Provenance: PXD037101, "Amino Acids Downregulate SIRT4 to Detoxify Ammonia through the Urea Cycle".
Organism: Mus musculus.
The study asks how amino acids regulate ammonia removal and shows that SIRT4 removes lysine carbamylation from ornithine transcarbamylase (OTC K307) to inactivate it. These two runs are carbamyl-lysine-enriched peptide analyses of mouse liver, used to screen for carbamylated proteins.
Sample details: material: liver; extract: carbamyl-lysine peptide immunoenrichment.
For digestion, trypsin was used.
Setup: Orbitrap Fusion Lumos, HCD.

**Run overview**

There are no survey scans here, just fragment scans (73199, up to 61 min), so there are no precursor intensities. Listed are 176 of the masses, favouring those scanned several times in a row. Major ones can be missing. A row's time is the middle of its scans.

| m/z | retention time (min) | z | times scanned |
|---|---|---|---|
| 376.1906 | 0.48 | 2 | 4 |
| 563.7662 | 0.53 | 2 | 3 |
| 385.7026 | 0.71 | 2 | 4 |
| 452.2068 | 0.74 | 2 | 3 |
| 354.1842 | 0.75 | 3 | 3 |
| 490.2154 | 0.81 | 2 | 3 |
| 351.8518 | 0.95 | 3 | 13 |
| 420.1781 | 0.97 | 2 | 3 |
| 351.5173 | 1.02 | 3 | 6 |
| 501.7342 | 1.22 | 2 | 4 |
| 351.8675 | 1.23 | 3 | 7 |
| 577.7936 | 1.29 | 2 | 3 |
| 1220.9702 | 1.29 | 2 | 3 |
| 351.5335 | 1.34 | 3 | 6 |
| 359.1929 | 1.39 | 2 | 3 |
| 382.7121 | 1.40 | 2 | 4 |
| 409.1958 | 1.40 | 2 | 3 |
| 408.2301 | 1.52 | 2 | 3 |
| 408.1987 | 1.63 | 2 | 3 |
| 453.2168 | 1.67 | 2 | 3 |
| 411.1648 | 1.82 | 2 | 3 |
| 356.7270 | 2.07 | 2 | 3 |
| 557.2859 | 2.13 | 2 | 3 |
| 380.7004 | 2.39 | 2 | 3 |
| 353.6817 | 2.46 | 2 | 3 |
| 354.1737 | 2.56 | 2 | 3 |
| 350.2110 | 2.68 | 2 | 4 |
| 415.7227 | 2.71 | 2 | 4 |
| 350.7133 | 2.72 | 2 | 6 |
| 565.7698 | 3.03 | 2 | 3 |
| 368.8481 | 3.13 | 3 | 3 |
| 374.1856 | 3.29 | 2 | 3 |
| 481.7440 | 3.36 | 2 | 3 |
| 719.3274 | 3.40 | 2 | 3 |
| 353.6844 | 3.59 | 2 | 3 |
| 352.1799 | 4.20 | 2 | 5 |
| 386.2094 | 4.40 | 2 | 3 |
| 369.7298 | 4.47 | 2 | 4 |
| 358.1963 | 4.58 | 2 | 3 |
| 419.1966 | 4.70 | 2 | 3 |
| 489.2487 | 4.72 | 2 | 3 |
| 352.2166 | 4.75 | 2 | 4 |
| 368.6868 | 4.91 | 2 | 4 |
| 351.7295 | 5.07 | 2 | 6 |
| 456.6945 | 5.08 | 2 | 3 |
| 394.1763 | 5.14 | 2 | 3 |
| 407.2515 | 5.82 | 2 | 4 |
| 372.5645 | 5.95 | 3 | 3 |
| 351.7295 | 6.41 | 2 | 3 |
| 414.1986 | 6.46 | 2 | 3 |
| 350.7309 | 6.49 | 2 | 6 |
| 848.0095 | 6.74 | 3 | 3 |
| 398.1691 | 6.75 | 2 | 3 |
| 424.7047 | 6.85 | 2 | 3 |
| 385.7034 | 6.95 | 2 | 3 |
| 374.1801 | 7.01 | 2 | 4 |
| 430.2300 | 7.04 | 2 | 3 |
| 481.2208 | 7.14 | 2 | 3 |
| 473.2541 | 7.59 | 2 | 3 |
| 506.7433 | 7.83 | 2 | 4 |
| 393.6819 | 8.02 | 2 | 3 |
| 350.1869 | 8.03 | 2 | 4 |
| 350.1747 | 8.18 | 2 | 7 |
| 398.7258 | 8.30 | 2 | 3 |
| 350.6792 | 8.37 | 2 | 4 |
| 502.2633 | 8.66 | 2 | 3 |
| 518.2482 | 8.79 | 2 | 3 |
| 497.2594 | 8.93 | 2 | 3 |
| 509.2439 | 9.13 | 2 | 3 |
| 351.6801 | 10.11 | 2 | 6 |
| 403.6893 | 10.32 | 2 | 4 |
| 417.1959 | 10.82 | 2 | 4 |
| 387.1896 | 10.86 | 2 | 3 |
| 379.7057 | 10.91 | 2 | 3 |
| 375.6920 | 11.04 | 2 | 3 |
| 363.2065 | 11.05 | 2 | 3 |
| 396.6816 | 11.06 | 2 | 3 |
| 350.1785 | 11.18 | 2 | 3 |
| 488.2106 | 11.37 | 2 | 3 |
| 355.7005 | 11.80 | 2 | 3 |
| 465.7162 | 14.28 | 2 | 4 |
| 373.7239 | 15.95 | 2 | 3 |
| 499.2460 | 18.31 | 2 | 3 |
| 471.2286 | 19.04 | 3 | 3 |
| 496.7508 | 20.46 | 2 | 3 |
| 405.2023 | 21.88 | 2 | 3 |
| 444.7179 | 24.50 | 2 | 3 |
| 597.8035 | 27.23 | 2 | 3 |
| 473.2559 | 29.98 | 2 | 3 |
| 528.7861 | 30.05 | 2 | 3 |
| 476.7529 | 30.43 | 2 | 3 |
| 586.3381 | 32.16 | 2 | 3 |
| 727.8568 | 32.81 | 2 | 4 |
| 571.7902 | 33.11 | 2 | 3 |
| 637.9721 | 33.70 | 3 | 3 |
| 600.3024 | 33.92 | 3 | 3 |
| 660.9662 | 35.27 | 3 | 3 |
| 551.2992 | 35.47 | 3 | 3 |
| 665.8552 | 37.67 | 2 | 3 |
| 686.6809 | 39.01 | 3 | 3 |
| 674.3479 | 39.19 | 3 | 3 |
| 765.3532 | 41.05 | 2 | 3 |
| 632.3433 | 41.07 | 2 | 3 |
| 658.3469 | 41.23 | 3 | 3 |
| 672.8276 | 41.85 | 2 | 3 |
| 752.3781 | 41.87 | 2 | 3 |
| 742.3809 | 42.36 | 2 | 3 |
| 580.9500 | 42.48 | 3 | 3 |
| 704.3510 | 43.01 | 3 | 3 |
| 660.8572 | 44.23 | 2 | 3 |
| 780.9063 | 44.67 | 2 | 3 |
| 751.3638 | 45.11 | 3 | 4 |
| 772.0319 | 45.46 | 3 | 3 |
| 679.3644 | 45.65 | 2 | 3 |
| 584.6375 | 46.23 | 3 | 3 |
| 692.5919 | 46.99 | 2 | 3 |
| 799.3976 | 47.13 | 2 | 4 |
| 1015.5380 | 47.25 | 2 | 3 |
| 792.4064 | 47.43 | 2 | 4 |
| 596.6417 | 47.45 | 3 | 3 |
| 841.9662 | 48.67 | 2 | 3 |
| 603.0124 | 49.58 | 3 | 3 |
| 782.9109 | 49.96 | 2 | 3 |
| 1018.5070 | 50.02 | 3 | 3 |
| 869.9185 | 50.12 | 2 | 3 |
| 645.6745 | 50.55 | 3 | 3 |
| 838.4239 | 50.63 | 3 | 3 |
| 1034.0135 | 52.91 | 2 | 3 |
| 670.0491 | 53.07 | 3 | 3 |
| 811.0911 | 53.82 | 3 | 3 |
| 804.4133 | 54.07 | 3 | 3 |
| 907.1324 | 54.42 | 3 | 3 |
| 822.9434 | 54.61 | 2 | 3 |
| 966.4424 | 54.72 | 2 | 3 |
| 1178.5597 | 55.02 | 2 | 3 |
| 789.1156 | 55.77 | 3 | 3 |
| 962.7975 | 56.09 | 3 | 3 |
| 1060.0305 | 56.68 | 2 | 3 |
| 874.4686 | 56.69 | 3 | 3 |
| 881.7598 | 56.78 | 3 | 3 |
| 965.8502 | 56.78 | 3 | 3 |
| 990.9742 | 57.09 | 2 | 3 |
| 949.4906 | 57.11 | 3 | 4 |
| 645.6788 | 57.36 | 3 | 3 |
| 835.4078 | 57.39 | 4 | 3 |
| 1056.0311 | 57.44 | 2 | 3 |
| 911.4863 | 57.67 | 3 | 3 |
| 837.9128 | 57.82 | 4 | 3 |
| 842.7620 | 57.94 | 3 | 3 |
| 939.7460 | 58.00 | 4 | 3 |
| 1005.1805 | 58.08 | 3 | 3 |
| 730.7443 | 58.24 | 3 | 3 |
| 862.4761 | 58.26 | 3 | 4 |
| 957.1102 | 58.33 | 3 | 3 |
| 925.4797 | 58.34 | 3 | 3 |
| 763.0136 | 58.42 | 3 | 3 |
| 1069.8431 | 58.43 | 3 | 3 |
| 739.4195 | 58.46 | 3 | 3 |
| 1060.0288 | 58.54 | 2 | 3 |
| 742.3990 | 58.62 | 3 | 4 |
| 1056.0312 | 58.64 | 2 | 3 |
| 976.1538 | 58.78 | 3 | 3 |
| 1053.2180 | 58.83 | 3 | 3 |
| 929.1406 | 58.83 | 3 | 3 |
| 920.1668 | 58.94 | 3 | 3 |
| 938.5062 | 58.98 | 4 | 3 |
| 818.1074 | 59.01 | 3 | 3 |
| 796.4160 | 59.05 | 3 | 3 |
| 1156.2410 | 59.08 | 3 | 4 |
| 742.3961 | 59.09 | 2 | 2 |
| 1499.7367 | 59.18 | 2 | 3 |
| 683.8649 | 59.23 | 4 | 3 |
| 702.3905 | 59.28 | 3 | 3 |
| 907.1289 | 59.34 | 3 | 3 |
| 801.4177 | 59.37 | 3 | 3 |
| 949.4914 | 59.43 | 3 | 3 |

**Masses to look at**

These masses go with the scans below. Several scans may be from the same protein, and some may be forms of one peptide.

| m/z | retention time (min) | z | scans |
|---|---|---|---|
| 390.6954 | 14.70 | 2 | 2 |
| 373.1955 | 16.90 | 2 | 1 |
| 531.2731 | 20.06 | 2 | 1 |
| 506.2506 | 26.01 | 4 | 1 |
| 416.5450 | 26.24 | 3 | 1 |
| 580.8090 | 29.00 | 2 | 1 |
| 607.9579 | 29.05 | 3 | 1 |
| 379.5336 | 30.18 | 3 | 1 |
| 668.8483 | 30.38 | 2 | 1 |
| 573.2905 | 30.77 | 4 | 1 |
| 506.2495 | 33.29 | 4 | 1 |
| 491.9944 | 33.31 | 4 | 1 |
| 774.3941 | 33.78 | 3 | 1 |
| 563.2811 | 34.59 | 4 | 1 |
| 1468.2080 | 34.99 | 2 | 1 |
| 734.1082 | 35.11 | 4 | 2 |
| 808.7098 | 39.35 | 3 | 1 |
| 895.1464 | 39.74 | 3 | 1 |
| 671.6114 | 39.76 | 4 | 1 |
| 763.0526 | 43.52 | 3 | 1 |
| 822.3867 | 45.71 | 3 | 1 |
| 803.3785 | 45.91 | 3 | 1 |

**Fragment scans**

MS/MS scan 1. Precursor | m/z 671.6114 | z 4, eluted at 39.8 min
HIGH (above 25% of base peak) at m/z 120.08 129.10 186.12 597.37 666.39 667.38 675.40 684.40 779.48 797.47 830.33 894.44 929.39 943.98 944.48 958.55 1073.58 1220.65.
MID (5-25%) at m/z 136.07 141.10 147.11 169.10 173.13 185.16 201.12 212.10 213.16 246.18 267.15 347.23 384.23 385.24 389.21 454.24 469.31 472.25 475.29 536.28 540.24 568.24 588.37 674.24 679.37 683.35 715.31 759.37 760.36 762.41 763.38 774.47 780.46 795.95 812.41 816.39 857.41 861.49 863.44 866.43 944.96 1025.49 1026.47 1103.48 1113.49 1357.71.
Likeliest peptide: LVK[Carbamidomethyl]AGASIVGVNC[Carbamidomethyl]HFDPSVSLQTVK
Confidence in the match: 70%
Next best: anything else [30%]
Protein: Betaine--homocysteine S-methyltransferase 1 (Bhmt, O35490), if the peptide is right
Annotation:
  147.11 y1
  246.18 y2
  347.23 y3
  475.29 y4
  588.37 y5
  675.40 y6
  774.47 y7
  861.49 y8
  958.55 y9
  1073.58 y10
  1220.65 y11
  1357.71 y12
  679.37 y12^2
  759.37 y13^2
  816.39 y14^2
  894.44 y16^2
  943.98 y17^2
  213.16 b2
  469.31 b4
  597.37 b6
  684.40 b7
  863.44 b16^2
  129.10 y1-H2O
  857.41 y15-NH3^2
  666.39 b7-H2O
  667.38 b7-NH3
  779.48 b8-H2O
  780.46 b8-NH3
  185.16 a2
  173.13 int SI-CO
  201.12 int SI
  120.08 Imm-F
  944.48 y17^2 M+1

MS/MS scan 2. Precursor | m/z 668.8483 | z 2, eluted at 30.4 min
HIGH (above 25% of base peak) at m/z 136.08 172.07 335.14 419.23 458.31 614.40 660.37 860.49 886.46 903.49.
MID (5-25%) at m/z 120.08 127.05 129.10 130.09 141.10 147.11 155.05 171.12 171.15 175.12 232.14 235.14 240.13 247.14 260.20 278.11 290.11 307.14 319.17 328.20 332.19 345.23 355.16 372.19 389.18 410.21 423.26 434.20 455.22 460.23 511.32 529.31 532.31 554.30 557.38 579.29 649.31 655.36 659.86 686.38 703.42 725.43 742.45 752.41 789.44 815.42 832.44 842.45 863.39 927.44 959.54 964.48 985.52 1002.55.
Likeliest peptide: GNYVAEK[Carbamyl]ISGQK
Confidence in the match: 90%
Protein: Betaine--homocysteine S-methyltransferase 1 (Bhmt, O35490)
Annotation:
  147.11 y1
  332.19 y3
  419.23 y4
  532.31 y5
  703.42 y6
  832.44 y7
  903.49 y8
  1002.55 y9
  172.07 b2
  335.14 b3
  434.20 b4
  129.10 y1-H2O
  130.09 y1-NH3
  686.38 y6-NH3
  815.42 y7-NH3
  886.46 y8-NH3
  985.52 y9-NH3
  155.05 b2-NH3
  307.14 a3
  278.11 int NY
  372.19 int AEK[Carbamyl]
  136.08 Imm-Y

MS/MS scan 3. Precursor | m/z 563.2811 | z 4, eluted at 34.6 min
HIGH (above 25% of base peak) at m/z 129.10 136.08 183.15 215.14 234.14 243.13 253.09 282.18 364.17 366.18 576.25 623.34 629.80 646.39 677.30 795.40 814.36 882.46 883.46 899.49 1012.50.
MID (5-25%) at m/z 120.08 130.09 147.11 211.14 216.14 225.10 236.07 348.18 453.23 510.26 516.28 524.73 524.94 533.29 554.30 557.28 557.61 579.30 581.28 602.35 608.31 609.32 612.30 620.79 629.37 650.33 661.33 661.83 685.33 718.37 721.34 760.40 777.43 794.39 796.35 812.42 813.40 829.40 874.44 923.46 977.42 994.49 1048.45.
Likeliest peptide: LK[Carbamidomethyl]AYLMSQPLAYHTPDC[Carbamidomethyl]GK
Confidence in the match: 65%
Next best: [Carbamidomethyl]-LKAYLMSQPLAYHTPDC[Carbamidomethyl]GK [10%]; anything else [25%]
Protein: Betaine--homocysteine S-methyltransferase 1 (Bhmt, O35490), if the peptide is right
Annotation under the best match:
  147.11 y1
  364.17 y3
  576.25 y5
  677.30 y6
  814.36 y7
  977.42 y8
  1048.45 y9
  524.73 y9^2
  581.28 y10^2
  629.80 y11^2
  646.39 b5
  777.43 b6
  129.10 y1-H2O
  130.09 y1-NH3
  796.35 y7-H2O
  620.79 y11-H2O^2
  282.18 b2-NH3
  516.28 b4-NH3
  629.37 b5-NH3
  760.40 b6-NH3
  136.08 Imm-Y

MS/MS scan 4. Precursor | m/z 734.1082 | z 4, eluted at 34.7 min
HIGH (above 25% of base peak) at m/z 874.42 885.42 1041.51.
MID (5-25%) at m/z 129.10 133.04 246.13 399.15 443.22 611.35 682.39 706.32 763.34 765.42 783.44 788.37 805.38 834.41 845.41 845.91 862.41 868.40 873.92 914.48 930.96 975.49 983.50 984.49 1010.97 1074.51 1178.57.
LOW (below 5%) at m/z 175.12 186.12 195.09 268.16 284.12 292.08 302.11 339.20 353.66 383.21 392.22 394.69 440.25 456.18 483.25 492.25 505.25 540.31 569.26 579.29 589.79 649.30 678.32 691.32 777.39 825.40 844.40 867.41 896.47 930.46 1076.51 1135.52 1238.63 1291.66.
Likeliest peptide: ASGKPVAATMC[Carbamidomethyl]IGPEGDLHGVPPGEC[Carbamidomethyl]AVR
Confidence in the match: 99%
Protein: Betaine--homocysteine S-methyltransferase 1 (Bhmt, O35490)
Annotation:
  175.12 y1
  505.25 y4
  691.32 y6
  788.37 y7
  394.69 y7^2
  885.42 y8
  443.22 y8^2
  984.49 y9
  1041.51 y10
  1178.57 y11
  589.79 y11^2
  1291.66 y12
  845.41 y16^2
  873.92 y17^2
  930.46 y18^2
  540.31 b6
  611.35 b7
  682.39 b8
  783.44 b9
  392.22 b9^2
  914.48 b10
  1074.51 b11
  867.41 y8-H2O
  868.40 y8-NH3
  765.42 b9-H2O
  383.21 b9-H2O^2
  896.47 b10-H2O
  186.12 int GK
  268.16 int PVA
  284.12 int GPE
  292.08 int MC[Carbamidomethyl]
  339.20 int PVAA
  399.15 int PEGD
  440.25 int PVAAT
  133.04 Imm-C(cam)
  845.91 y16^2 M+1
  874.42 y17^2 M+1
  930.96 y18^2 M+1

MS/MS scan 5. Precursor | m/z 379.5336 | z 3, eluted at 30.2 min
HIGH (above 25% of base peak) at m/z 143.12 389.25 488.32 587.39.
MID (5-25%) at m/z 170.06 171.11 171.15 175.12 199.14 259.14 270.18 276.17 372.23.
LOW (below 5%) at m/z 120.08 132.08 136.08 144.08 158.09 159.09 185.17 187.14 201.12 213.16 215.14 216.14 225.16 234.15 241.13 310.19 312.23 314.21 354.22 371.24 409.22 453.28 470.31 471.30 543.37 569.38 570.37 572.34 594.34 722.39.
Likeliest peptide: WDIQK[Carbamidomethyl]YAR
Confidence in the match: 40%
Next best: anything else [60%]
Protein: Betaine--homocysteine S-methyltransferase 1 (Bhmt, O35490) (or a close relative), if the peptide is right
Annotation:
  175.12 y1
  409.22 y3
  594.34 y4
  722.39 y5
  158.09 y1-NH3
  136.08 Imm-Y
  159.09 Imm-W

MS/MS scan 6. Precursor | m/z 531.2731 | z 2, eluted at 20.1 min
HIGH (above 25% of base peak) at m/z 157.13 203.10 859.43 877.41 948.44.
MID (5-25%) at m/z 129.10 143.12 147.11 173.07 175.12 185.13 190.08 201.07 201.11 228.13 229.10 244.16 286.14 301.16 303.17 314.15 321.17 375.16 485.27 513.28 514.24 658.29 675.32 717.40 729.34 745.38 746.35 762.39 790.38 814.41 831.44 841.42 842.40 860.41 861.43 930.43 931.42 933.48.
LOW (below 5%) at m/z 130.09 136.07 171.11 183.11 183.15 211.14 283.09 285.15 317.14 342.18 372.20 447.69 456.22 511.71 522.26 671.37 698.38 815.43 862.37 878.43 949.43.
Likeliest peptide: IASGRPYNPS
Confidence in the match: 99%
Protein: Betaine--homocysteine S-methyltransferase 1 (Bhmt, O35490)
Annotation:
  203.10 y2
  317.14 y3
  790.38 y7
  877.41 y8
  948.44 y9
  185.13 b2
  485.27 b5
  745.38 b7
  859.43 b8
  930.43 y9-H2O
  931.42 y9-NH3
  841.42 b8-H2O
  842.40 b8-NH3
  157.13 a2
  244.16 a3
  717.40 a7
  831.44 a8
  522.26 p-H2O^2
  301.16 int SGR
  372.20 int ASGR
  375.16 int PYN
  136.07 Imm-Y

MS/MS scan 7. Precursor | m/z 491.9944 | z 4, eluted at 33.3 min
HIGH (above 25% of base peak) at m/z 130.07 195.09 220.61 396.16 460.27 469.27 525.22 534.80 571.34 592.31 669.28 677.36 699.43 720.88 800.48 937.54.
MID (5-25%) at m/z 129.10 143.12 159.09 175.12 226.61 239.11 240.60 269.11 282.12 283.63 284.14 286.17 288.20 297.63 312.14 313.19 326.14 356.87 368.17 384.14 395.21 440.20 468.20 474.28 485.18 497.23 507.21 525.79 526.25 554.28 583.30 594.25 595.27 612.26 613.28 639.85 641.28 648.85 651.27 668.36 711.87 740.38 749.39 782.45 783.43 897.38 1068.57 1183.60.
Likeliest peptide: HGSWGSGLDMHTKPWIR
Confidence in the match: 99%
Protein: Betaine--homocysteine S-methyltransferase 1 (Bhmt, O35490)
Annotation:
  175.12 y1
  288.20 y2
  474.28 y3
  571.34 y4
  699.43 y5
  800.48 y6
  937.54 y7
  469.27 y7^2
  313.19 y7^3
  1068.57 y8
  534.80 y8^2
  356.87 y8^3
  1183.60 y9
  592.31 y9^2
  395.21 y9^3
  648.85 y10^2
  677.36 y11^2
  720.88 y12^2
  749.39 y13^2
  195.09 b2
  282.12 b3
  468.20 b4
  525.22 b5
  612.26 b6
  669.28 b7
  897.38 b9
  460.27 y7-H2O^2
  525.79 y8-H2O^2
  583.30 y9-H2O^2
  639.85 y10-H2O^2
  668.36 y11-H2O^2
  711.87 y12-H2O^2
  740.38 y13-H2O^2
  507.21 b5-H2O
  594.25 b6-H2O
  297.63 b6-H2O^2
  651.27 b7-H2O
  326.14 b7-H2O^2
  440.20 a4
  497.23 a5
  641.28 a7
  239.11 int HT
  269.11 int MH
  284.14 int PW
  384.14 int DMH
  485.18 int DMHT
  159.09 Imm-W

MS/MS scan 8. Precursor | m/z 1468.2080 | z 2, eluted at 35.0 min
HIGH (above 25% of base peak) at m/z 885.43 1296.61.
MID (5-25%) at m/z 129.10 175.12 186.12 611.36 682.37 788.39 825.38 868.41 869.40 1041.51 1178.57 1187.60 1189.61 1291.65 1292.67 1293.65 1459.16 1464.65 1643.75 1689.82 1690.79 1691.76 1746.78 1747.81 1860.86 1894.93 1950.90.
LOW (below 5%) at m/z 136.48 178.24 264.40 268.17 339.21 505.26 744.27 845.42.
Likeliest peptide: ASGKPVAATMC[Carbamidomethyl]IGPEGDLHGVPPGEC[Carbamidomethyl]AVR via the M+2 peak
Confidence in the match: 90%
Protein: Betaine--homocysteine S-methyltransferase 1 (Bhmt, O35490)
Annotation:
  175.12 y1
  505.26 y4
  885.43 y8
  1041.51 y10
  1178.57 y11
  1291.65 y12
  1689.82 y16
  845.42 y16^2
  611.36 b7
  1187.60 b12
  868.41 y8-NH3
  186.12 int GK
  268.17 int PVA
  339.21 int PVAA

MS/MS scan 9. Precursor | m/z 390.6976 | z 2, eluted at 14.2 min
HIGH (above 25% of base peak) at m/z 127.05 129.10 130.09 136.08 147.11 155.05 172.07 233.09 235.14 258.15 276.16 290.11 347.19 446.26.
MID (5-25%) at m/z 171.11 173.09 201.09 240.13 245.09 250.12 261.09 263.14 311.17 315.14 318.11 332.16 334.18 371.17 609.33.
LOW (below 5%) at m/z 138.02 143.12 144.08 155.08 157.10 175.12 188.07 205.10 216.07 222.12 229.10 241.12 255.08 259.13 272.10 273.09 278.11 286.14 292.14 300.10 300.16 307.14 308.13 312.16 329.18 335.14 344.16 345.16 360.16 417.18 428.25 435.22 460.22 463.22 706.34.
Relative to scan 2, the neutral mass is about 556.30 Da lighter. The peaks in common include that scan's b2, b3 and y1. Moved by the same mass: scan 2's y8 to 347.19 (y3 here).
Likeliest peptide: GNYVAEK
Confidence in the match: 98%
Protein: Betaine--homocysteine S-methyltransferase 1 (Bhmt, O35490)
Annotation:
  147.11 y1
  276.16 y2
  347.19 y3
  446.26 y4
  609.33 y5
  172.07 b2
  335.14 b3
  129.10 y1-H2O
  130.09 y1-NH3
  258.15 y2-H2O
  329.18 y3-H2O
  428.25 y4-H2O
  706.34 y6-NH3
  155.05 b2-NH3
  318.11 b3-NH3
  417.18 b4-NH3
  144.08 a2
  307.14 a3
  143.12 int VA-CO
  171.11 int VA
  173.09 int AE-CO
  201.09 int AE
  235.14 int YV-CO
  250.12 int NY-CO
  263.14 int YV
  278.11 int NY
  300.16 int VAE
  334.18 int YVA
  463.22 int YVAE
  136.08 Imm-Y

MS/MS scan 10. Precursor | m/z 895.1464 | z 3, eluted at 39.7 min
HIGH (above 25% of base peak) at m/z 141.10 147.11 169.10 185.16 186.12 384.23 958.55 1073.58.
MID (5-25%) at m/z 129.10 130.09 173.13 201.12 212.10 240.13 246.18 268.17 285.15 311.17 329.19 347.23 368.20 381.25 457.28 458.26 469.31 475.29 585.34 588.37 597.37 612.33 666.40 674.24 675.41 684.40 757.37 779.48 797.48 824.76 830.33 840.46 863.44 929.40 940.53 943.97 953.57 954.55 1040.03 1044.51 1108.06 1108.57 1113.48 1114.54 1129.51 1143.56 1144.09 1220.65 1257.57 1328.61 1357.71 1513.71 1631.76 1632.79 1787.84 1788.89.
Likeliest peptide: LVK[Carbamidomethyl]AGASIVGVNC[Carbamidomethyl]HFDPSVSLQTVK
Confidence in the match: 50%
Next best: [Carbamidomethyl]-LVKAGASIVGVNC[Carbamidomethyl]HFDPSVSLQTVK [25%]; anything else [25%]
Protein: Betaine--homocysteine S-methyltransferase 1 (Bhmt, O35490), if the peptide is right
Annotation under the best match:
  147.11 y1
  246.18 y2
  347.23 y3
  475.29 y4
  588.37 y5
  675.41 y6
  958.55 y9
  1073.58 y10
  1220.65 y11
  1357.71 y12
  1631.76 y14
  943.97 y17^2
  1108.06 y21^2
  469.31 b4
  597.37 b6
  684.40 b7
  797.48 b8
  953.57 b10
  863.44 b16^2
  129.10 y1-H2O
  130.09 y1-NH3
  457.28 y4-H2O
  458.26 y4-NH3
  381.25 b3-NH3
  666.40 b7-H2O
  779.48 b8-H2O
  1040.03 b20-NH3^2
  185.16 a2
  173.13 int SI-CO
  201.12 int SI
  1108.57 y21^2 M+1

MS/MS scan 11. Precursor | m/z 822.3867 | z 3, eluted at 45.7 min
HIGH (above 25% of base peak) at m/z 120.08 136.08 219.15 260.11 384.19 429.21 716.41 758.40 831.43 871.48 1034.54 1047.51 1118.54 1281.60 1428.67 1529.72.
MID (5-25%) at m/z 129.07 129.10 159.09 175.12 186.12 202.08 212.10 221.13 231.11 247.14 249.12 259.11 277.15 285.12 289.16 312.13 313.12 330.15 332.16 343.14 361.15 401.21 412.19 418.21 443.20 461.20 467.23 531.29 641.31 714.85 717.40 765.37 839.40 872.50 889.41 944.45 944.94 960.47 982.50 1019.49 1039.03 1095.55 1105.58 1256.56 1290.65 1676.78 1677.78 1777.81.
Likeliest peptide: AGSNVMQTFTFYASEDK[Carbamidomethyl]LENR
Confidence in the match: 90%
Protein: Betaine--homocysteine S-methyltransferase 1 (Bhmt, O35490)
Annotation:
  175.12 y1
  289.16 y2
  418.21 y3
  531.29 y4
  716.41 y5
  831.43 y6
  960.47 y7
  1047.51 y8
  1118.54 y9
  1281.60 y10
  641.31 y10^2
  1428.67 y11
  714.85 y11^2
  1529.72 y12
  765.37 y12^2
  1676.78 y13
  1777.81 y14
  889.41 y14^2
  129.07 b2
  330.15 b4
  429.21 b5
  944.45 y15-H2O^2
  944.94 y15-NH3^2
  312.13 b4-H2O
  313.12 b4-NH3
  412.19 b5-NH3
  401.21 a5
  202.08 int SN
  221.13 int TF-CO
  231.11 int TF-H2O
  249.12 int TF
  260.11 int MQ
  343.14 int MQT-H2O
  361.15 int MQT
  120.08 Imm-F
  136.08 Imm-Y
  1677.78 y13 M+1

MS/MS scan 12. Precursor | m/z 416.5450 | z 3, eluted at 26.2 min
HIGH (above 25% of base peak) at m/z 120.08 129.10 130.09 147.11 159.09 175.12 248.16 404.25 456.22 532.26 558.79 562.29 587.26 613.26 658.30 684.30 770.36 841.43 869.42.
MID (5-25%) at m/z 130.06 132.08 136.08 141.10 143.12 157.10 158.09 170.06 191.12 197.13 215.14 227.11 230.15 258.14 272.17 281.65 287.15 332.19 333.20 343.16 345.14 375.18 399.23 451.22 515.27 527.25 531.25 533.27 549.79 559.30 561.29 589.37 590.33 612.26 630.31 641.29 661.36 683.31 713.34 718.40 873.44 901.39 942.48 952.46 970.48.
Likeliest peptide: MSRPDAWGVTK
Confidence in the match: 99%
Protein: Betaine--homocysteine S-methyltransferase 1 (Bhmt, O35490)
Annotation:
  147.11 y1
  248.16 y2
  404.25 y4
  590.33 y5
  661.36 y6
  873.44 y8
  515.27 y9^2
  558.79 y10^2
  375.18 b3
  587.26 b5
  658.30 b6
  901.39 b8
  129.10 y1-H2O
  130.09 y1-NH3
  230.15 y2-H2O
  287.15 y5-NH3^2
  549.79 y10-H2O^2
  258.14 int GVT
  456.22 int SRPD
  159.09 Imm-W

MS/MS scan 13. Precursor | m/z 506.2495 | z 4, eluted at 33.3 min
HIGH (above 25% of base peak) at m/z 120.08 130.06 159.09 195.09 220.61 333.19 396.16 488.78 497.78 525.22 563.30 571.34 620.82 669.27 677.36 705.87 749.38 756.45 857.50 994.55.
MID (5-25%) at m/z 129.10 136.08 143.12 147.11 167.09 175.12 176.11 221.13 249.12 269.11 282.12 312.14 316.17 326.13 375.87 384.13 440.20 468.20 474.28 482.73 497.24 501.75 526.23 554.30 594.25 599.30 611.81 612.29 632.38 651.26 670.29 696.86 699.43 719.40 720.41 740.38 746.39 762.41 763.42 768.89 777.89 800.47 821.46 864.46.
Relative to scan 7, this peptide measures about 57.02 Da heavier. Recurring here: scan 7's b2, b3, b4, b5, b7, y1, y3 and y4. Moved by the same mass, divided by the ion's charge: that scan's y5 to 756.45, y6 to 857.50, y7 to 994.55, y7^2 to 497.78, y8^2 to 563.30.
Likeliest peptide: HGSWGSGLDMHTK[Carbamidomethyl]PWIR
Confidence in the match: 65%
Next best: HGSWGSGLDMH[Carbamidomethyl]TKPWIR [5%]; anything else [30%]
Protein: Betaine--homocysteine S-methyltransferase 1 (Bhmt, O35490), if the peptide is right
Annotation under the best match:
  175.12 y1
  474.28 y3
  571.34 y4
  756.45 y5
  857.50 y6
  994.55 y7
  497.78 y7^2
  563.30 y8^2
  375.87 y8^3
  620.82 y9^2
  677.36 y10^2
  705.87 y11^2
  749.38 y12^2
  777.89 y13^2
  195.09 b2
  282.12 b3
  468.20 b4
  525.22 b5
  669.27 b7
  488.78 y7-H2O^2
  554.30 y8-H2O^2
  611.81 y9-H2O^2
  696.86 y11-H2O^2
  740.38 y12-H2O^2
  768.89 y13-H2O^2
  651.26 b7-H2O
  326.13 b7-H2O^2
  167.09 a2
  440.20 a4
  501.75 p-H2O^4
  269.11 int MH
  384.13 int DMH
  159.09 Imm-W

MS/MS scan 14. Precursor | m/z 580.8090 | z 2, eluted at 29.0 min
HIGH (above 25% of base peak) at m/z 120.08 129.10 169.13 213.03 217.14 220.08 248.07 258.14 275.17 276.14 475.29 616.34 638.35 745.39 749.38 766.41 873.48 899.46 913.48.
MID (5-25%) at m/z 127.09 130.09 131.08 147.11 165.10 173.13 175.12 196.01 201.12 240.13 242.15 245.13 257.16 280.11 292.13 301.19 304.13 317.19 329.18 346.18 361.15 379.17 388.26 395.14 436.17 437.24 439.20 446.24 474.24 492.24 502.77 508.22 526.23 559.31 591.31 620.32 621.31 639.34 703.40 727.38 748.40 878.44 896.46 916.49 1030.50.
Likeliest peptide: LMK[Carbamyl]EGLEAAR
Confidence in the match: 90%
Protein: Betaine--homocysteine S-methyltransferase 1 (Bhmt, O35490)
Annotation:
  175.12 y1
  317.19 y3
  446.24 y4
  616.34 y6
  745.39 y7
  916.49 y8
  245.13 b2
  727.38 y7-H2O
  899.46 y8-NH3
  1030.50 y9-NH3
  217.14 a2

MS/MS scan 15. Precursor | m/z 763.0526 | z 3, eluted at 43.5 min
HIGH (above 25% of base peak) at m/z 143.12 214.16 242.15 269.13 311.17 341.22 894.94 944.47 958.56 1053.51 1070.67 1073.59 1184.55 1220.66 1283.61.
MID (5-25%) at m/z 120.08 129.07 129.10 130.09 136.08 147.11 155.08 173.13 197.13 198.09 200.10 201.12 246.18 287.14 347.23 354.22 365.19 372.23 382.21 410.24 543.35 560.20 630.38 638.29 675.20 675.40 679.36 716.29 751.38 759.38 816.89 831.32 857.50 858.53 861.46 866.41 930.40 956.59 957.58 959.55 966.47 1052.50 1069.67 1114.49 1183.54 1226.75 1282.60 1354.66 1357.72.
Likeliest peptide: AGASIVGVN[Deamidated]C[Carbamidomethyl]HFDPSVSLQTVK
Confidence in the match: 99%
Protein: Betaine--homocysteine S-methyltransferase 1 (Bhmt, O35490)
Annotation:
  147.11 y1
  246.18 y2
  347.23 y3
  675.40 y6
  958.56 y9
  1073.59 y10
  1220.66 y11
  1357.72 y12
  679.36 y12^2
  759.38 y13^2
  816.89 y14^2
  894.94 y16^2
  944.47 y17^2
  129.07 b2
  200.10 b3
  287.14 b4
  129.10 y1-H2O
  130.09 y1-NH3
  269.13 b4-H2O
  382.21 b5-H2O
  120.08 Imm-F

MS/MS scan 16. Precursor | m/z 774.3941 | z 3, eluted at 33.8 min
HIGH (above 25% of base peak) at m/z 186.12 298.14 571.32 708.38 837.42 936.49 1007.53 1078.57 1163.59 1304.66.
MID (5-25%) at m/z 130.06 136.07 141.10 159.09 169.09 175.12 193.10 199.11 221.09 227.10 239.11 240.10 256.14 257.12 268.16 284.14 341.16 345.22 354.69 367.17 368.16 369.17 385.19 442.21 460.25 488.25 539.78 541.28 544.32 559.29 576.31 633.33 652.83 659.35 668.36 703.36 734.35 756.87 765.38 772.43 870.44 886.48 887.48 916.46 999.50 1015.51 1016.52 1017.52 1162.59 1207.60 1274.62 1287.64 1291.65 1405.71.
Likeliest peptide: GYVK[Carbamidomethyl]AGPWTPEAAVEHPEAVR
Confidence in the match: 70%
Next best: anything else [30%]
Protein: Betaine--homocysteine S-methyltransferase 1 (Bhmt, O35490), if the peptide is right
Annotation:
  175.12 y1
  345.22 y3
  571.32 y5
  708.38 y6
  354.69 y6^2
  837.42 y7
  936.49 y8
  1007.53 y9
  1078.57 y10
  539.78 y10^2
  1207.60 y11
  1304.66 y12
  652.83 y12^2
  1405.71 y13
  703.36 y13^2
  221.09 b2
  576.31 b5
  633.33 b6
  916.46 b8
  1017.52 b9
  1287.64 y12-NH3
  488.25 b4-NH3
  559.29 b5-NH3
  999.50 b9-H2O
  193.10 a2
  227.10 int PE
  284.14 int PW
  298.14 int PEA
  367.17 int PWT-H2O
  385.19 int PWT
  442.21 int GPWT
  136.07 Imm-Y
  159.09 Imm-W

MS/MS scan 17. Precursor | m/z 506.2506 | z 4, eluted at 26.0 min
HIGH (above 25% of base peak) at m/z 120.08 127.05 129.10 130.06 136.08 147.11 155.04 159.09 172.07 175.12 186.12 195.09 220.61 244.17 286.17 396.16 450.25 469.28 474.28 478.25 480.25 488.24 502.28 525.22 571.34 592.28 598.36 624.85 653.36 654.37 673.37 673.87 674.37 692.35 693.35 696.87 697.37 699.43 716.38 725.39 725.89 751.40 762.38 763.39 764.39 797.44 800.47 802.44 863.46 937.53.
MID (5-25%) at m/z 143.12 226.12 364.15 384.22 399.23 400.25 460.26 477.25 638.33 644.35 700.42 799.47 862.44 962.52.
Likeliest peptide: [Carbamidomethyl]-HGSWGSGLDMHTKPWIR
Confidence in the match: 35%
Next best: HGSWGSGLDM[Carbamidomethyl]HTKPWIR [15%]; H[Carbamidomethyl]GSWGSGLDMHTKPWIR [10%]; anything else [40%]
Protein: Betaine--homocysteine S-methyltransferase 1 (Bhmt, O35490), if the peptide is right
Annotation under the best match:
  175.12 y1
  474.28 y3
  571.34 y4
  286.17 y4^2
  699.43 y5
  800.47 y6
  937.53 y7
  469.28 y7^2
  195.09 b1
  525.22 b4
  159.09 Imm-W

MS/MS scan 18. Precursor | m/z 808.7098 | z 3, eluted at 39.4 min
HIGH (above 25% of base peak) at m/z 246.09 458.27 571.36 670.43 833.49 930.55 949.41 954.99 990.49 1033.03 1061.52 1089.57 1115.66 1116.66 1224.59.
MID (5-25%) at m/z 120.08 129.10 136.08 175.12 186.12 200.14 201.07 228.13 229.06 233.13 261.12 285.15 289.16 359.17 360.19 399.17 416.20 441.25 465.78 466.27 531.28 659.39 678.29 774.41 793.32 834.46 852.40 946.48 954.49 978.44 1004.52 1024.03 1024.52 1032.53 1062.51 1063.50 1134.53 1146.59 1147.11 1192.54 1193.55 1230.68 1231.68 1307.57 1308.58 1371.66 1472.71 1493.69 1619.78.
Likeliest peptide: AGSNVM[Oxidation]QTFTFYASEDKLENR
Confidence in the match: 99%
Protein: Betaine--homocysteine S-methyltransferase 1 (Bhmt, O35490)
Annotation:
  175.12 y1
  289.16 y2
  659.39 y5
  774.41 y6
  990.49 y8
  1061.52 y9
  1224.59 y10
  1371.66 y11
  1472.71 y12
  1619.78 y13
  852.40 y14-NH3^2
  120.08 Imm-F
  136.08 Imm-Y

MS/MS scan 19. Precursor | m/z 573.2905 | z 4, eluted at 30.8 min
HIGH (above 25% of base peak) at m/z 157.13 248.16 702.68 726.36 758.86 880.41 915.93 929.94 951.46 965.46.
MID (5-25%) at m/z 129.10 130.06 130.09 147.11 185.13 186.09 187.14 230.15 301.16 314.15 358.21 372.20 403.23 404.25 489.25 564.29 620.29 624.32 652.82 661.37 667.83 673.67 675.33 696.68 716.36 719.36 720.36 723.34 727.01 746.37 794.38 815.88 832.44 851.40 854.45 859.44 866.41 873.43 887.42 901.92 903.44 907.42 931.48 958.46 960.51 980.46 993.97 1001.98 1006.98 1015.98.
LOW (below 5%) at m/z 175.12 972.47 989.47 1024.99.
Relative to scan 12, this peptide measures about 1042.52 Da heavier. Recurring here: that scan's y1, y2, y4 and y6.
Likeliest peptide: IASGRPYNPSMSRPDAWGVTK
Confidence in the match: 99%
Protein: Betaine--homocysteine S-methyltransferase 1 (Bhmt, O35490)
Annotation:
  147.11 y1
  248.16 y2
  404.25 y4
  661.37 y6
  624.32 y11^2
  667.83 y12^2
  716.36 y13^2
  903.44 y16^2
  673.67 y18^3
  702.68 y19^3
  726.36 y20^3
  185.13 b2
  859.44 b8
  972.47 b18^2
  129.10 y1-H2O
  130.09 y1-NH3
  230.15 y2-H2O
  157.13 a2
  301.16 int SGR
  372.20 int ASGR

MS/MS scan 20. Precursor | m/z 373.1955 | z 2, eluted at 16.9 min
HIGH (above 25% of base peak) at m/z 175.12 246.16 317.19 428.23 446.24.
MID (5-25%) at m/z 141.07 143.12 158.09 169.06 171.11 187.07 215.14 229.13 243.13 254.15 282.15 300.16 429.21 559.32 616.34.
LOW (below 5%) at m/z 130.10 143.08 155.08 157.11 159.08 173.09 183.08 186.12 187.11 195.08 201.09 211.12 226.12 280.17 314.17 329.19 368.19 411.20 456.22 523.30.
Compared with scan 14, the neutral mass is about 415.23 Da lighter. The peaks in common include scan 14's y1, y3, y4 and y6.
Likeliest peptide: EGLEAAR
Confidence in the match: 99%
Protein: Betaine--homocysteine S-methyltransferase 1 (Bhmt, O35490) (or a close relative)
Annotation:
  175.12 y1
  246.16 y2
  317.19 y3
  446.24 y4
  559.32 y5
  280.17 y5^2
  616.34 y6
  187.07 b2
  157.11 y1-H2O
  158.09 y1-NH3
  229.13 y2-NH3
  300.16 y3-NH3
  428.23 y4-H2O
  429.21 y4-NH3
  169.06 b2-H2O
  159.08 a2
  143.08 int AA
  143.12 int GL-CO
  171.11 int GL
  173.09 int EA-CO
  183.08 int EA-H2O
  201.09 int EA
  215.14 int LE-CO
  243.13 int LE
  314.17 int LEA

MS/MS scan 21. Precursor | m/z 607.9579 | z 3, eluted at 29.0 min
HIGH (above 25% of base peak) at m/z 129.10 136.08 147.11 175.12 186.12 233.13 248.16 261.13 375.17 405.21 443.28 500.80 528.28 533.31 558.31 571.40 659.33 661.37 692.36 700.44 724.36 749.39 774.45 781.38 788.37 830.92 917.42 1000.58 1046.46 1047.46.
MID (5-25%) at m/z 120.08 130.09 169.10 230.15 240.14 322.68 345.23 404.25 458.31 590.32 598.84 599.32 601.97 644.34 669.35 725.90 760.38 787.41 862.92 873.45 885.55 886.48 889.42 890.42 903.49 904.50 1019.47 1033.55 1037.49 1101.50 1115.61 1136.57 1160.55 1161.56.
Relative to scan 19, this peptide measures about 468.28 Da lighter. The peaks in common include that scan's y1, y2, y4 and y6.
Likeliest peptide: PYNPSM[Oxidation]SRPDAWGVTK
Confidence in the match: 75%
Next best: PYNP[Oxidation]SMSRPDAWGVTK [20%]
Protein: Betaine--homocysteine S-methyltransferase 1 (Bhmt, O35490)
Annotation under the best match:
  147.11 y1
  248.16 y2
  404.25 y4
  661.37 y6
  873.45 y8
  724.36 y13^2
  781.38 y14^2
  862.92 y15^2
  261.13 b2
  375.17 b3
  1046.46 b9
  129.10 y1-H2O
  130.09 y1-NH3
  230.15 y2-H2O
  644.34 y6-NH3
  322.68 y6-NH3^2
  692.36 y13-CH4SO^2
  749.39 y14-CH4SO^2
  830.92 y15-CH4SO^2
  233.13 a2
  136.08 Imm-Y

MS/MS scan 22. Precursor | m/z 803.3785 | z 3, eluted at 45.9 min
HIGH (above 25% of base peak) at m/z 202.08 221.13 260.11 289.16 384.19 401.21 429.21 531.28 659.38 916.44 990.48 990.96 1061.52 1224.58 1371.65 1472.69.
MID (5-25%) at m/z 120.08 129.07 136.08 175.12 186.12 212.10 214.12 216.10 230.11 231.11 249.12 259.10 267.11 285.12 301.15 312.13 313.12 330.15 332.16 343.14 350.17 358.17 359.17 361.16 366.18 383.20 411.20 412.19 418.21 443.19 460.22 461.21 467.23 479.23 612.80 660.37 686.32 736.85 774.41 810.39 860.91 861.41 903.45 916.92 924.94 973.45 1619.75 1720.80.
Against scan 11, this peptide measures about 57.02 Da lighter. Shared peaks include that scan's b2, b4, b5, y1, y2, y3 and y4. Shifted by that mass: scan 11's y5 to 659.38, y6 to 774.41, y7 to 903.45, y8 to 990.48, y9 to 1061.52.
Likeliest peptide: AGSNVMQTFTFYASEDKLENR
Confidence in the match: 99%
Protein: Betaine--homocysteine S-methyltransferase 1 (Bhmt, O35490)
Annotation:
  175.12 y1
  289.16 y2
  418.21 y3
  531.28 y4
  659.38 y5
  774.41 y6
  903.45 y7
  990.48 y8
  1061.52 y9
  1224.58 y10
  612.80 y10^2
  1371.65 y11
  686.32 y11^2
  1472.69 y12
  736.85 y12^2
  1619.75 y13
  810.39 y13^2
  1720.80 y14
  860.91 y14^2
  924.94 y15^2
  129.07 b2
  216.10 b3
  330.15 b4
  429.21 b5
  973.45 y8-NH3
  916.44 y15-NH3^2
  312.13 b4-H2O
  313.12 b4-NH3
  411.20 b5-H2O
  412.19 b5-NH3
  401.21 a5
  186.12 int NV-CO
  202.08 int SN
  212.10 int QT-H2O
  214.12 int NV
  221.13 int TF-CO
  230.11 int QT
  231.11 int VM
  249.12 int TF
  259.10 int GSN
  260.11 int MQ
  301.15 int SNV
  332.16 int TFT-H2O
  350.17 int TFT
  358.17 int GSNV
  359.17 int VMQ
  460.22 int VMQT
  120.08 Imm-F
  136.08 Imm-Y
  861.41 y14^2 M+1

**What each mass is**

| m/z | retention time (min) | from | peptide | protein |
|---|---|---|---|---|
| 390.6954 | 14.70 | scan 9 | GNYVAEK | Bhmt |
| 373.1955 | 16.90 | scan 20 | EGLEAAR | Bhmt (or a close relative) |
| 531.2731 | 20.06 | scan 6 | IASGRPYNPS | Bhmt |
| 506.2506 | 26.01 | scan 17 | [Carbamidomethyl]-HGSWGSGLDMHTKPWIR (only a guess) | Bhmt, if the peptide is right |
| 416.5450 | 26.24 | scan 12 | MSRPDAWGVTK | Bhmt |
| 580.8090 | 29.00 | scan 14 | LMK[Carbamyl]EGLEAAR | Bhmt |
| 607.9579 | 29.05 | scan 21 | PYNPSM[Oxidation]SRPDAWGVTK (site uncertain) | Bhmt |
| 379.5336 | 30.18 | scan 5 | WDIQK[Carbamidomethyl]YAR (only a guess) | Bhmt (or a close relative), if the peptide is right |
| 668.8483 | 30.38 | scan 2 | GNYVAEK[Carbamyl]ISGQK | Bhmt |
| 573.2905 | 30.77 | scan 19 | IASGRPYNPSMSRPDAWGVTK | Bhmt |
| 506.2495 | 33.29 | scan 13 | HGSWGSGLDMHTK[Carbamidomethyl]PWIR (uncertain) | Bhmt, if the peptide is right |
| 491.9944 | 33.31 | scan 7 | HGSWGSGLDMHTKPWIR | Bhmt |
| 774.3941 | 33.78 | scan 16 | GYVK[Carbamidomethyl]AGPWTPEAAVEHPEAVR (uncertain) | Bhmt, if the peptide is right |
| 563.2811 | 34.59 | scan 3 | LK[Carbamidomethyl]AYLMSQPLAYHTPDC[Carbamidomethyl]GK (uncertain) | Bhmt, if the peptide is right |
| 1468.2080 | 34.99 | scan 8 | ASGKPVAATMC[Carbamidomethyl]IGPEGDLHGVPPGEC[Carbamidomethyl]AVR via the M+2 peak | Bhmt |
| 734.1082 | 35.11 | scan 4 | ASGKPVAATMC[Carbamidomethyl]IGPEGDLHGVPPGEC[Carbamidomethyl]AVR | Bhmt |
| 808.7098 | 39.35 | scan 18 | AGSNVM[Oxidation]QTFTFYASEDKLENR | Bhmt |
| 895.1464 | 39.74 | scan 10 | LVK[Carbamidomethyl]AGASIVGVNC[Carbamidomethyl]HFDPSVSLQTVK (only a guess) | Bhmt, if the peptide is right |
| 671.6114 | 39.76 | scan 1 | LVK[Carbamidomethyl]AGASIVGVNC[Carbamidomethyl]HFDPSVSLQTVK (uncertain) | Bhmt, if the peptide is right |
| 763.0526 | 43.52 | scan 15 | AGASIVGVN[Deamidated]C[Carbamidomethyl]HFDPSVSLQTVK | Bhmt |
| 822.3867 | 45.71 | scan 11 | AGSNVMQTFTFYASEDK[Carbamidomethyl]LENR | Bhmt |
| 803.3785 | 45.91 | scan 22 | AGSNVMQTFTFYASEDKLENR | Bhmt |

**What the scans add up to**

- Scans 2, 4, 6, 7, 8, 9, 11, 12, 14, 15, 18, 19, 20, 21 and 22: 12 peptides of Betaine--homocysteine S-methyltransferase 1 (Bhmt, O35490). These scans cover residues 66-98, 176-204, 208-239, 328-344 and 357-377 of its 407 residues. 1 of the peptides could also come from a close relative. Scans 1, 3, 5, 10, 13, 16 and 17 may belong here too.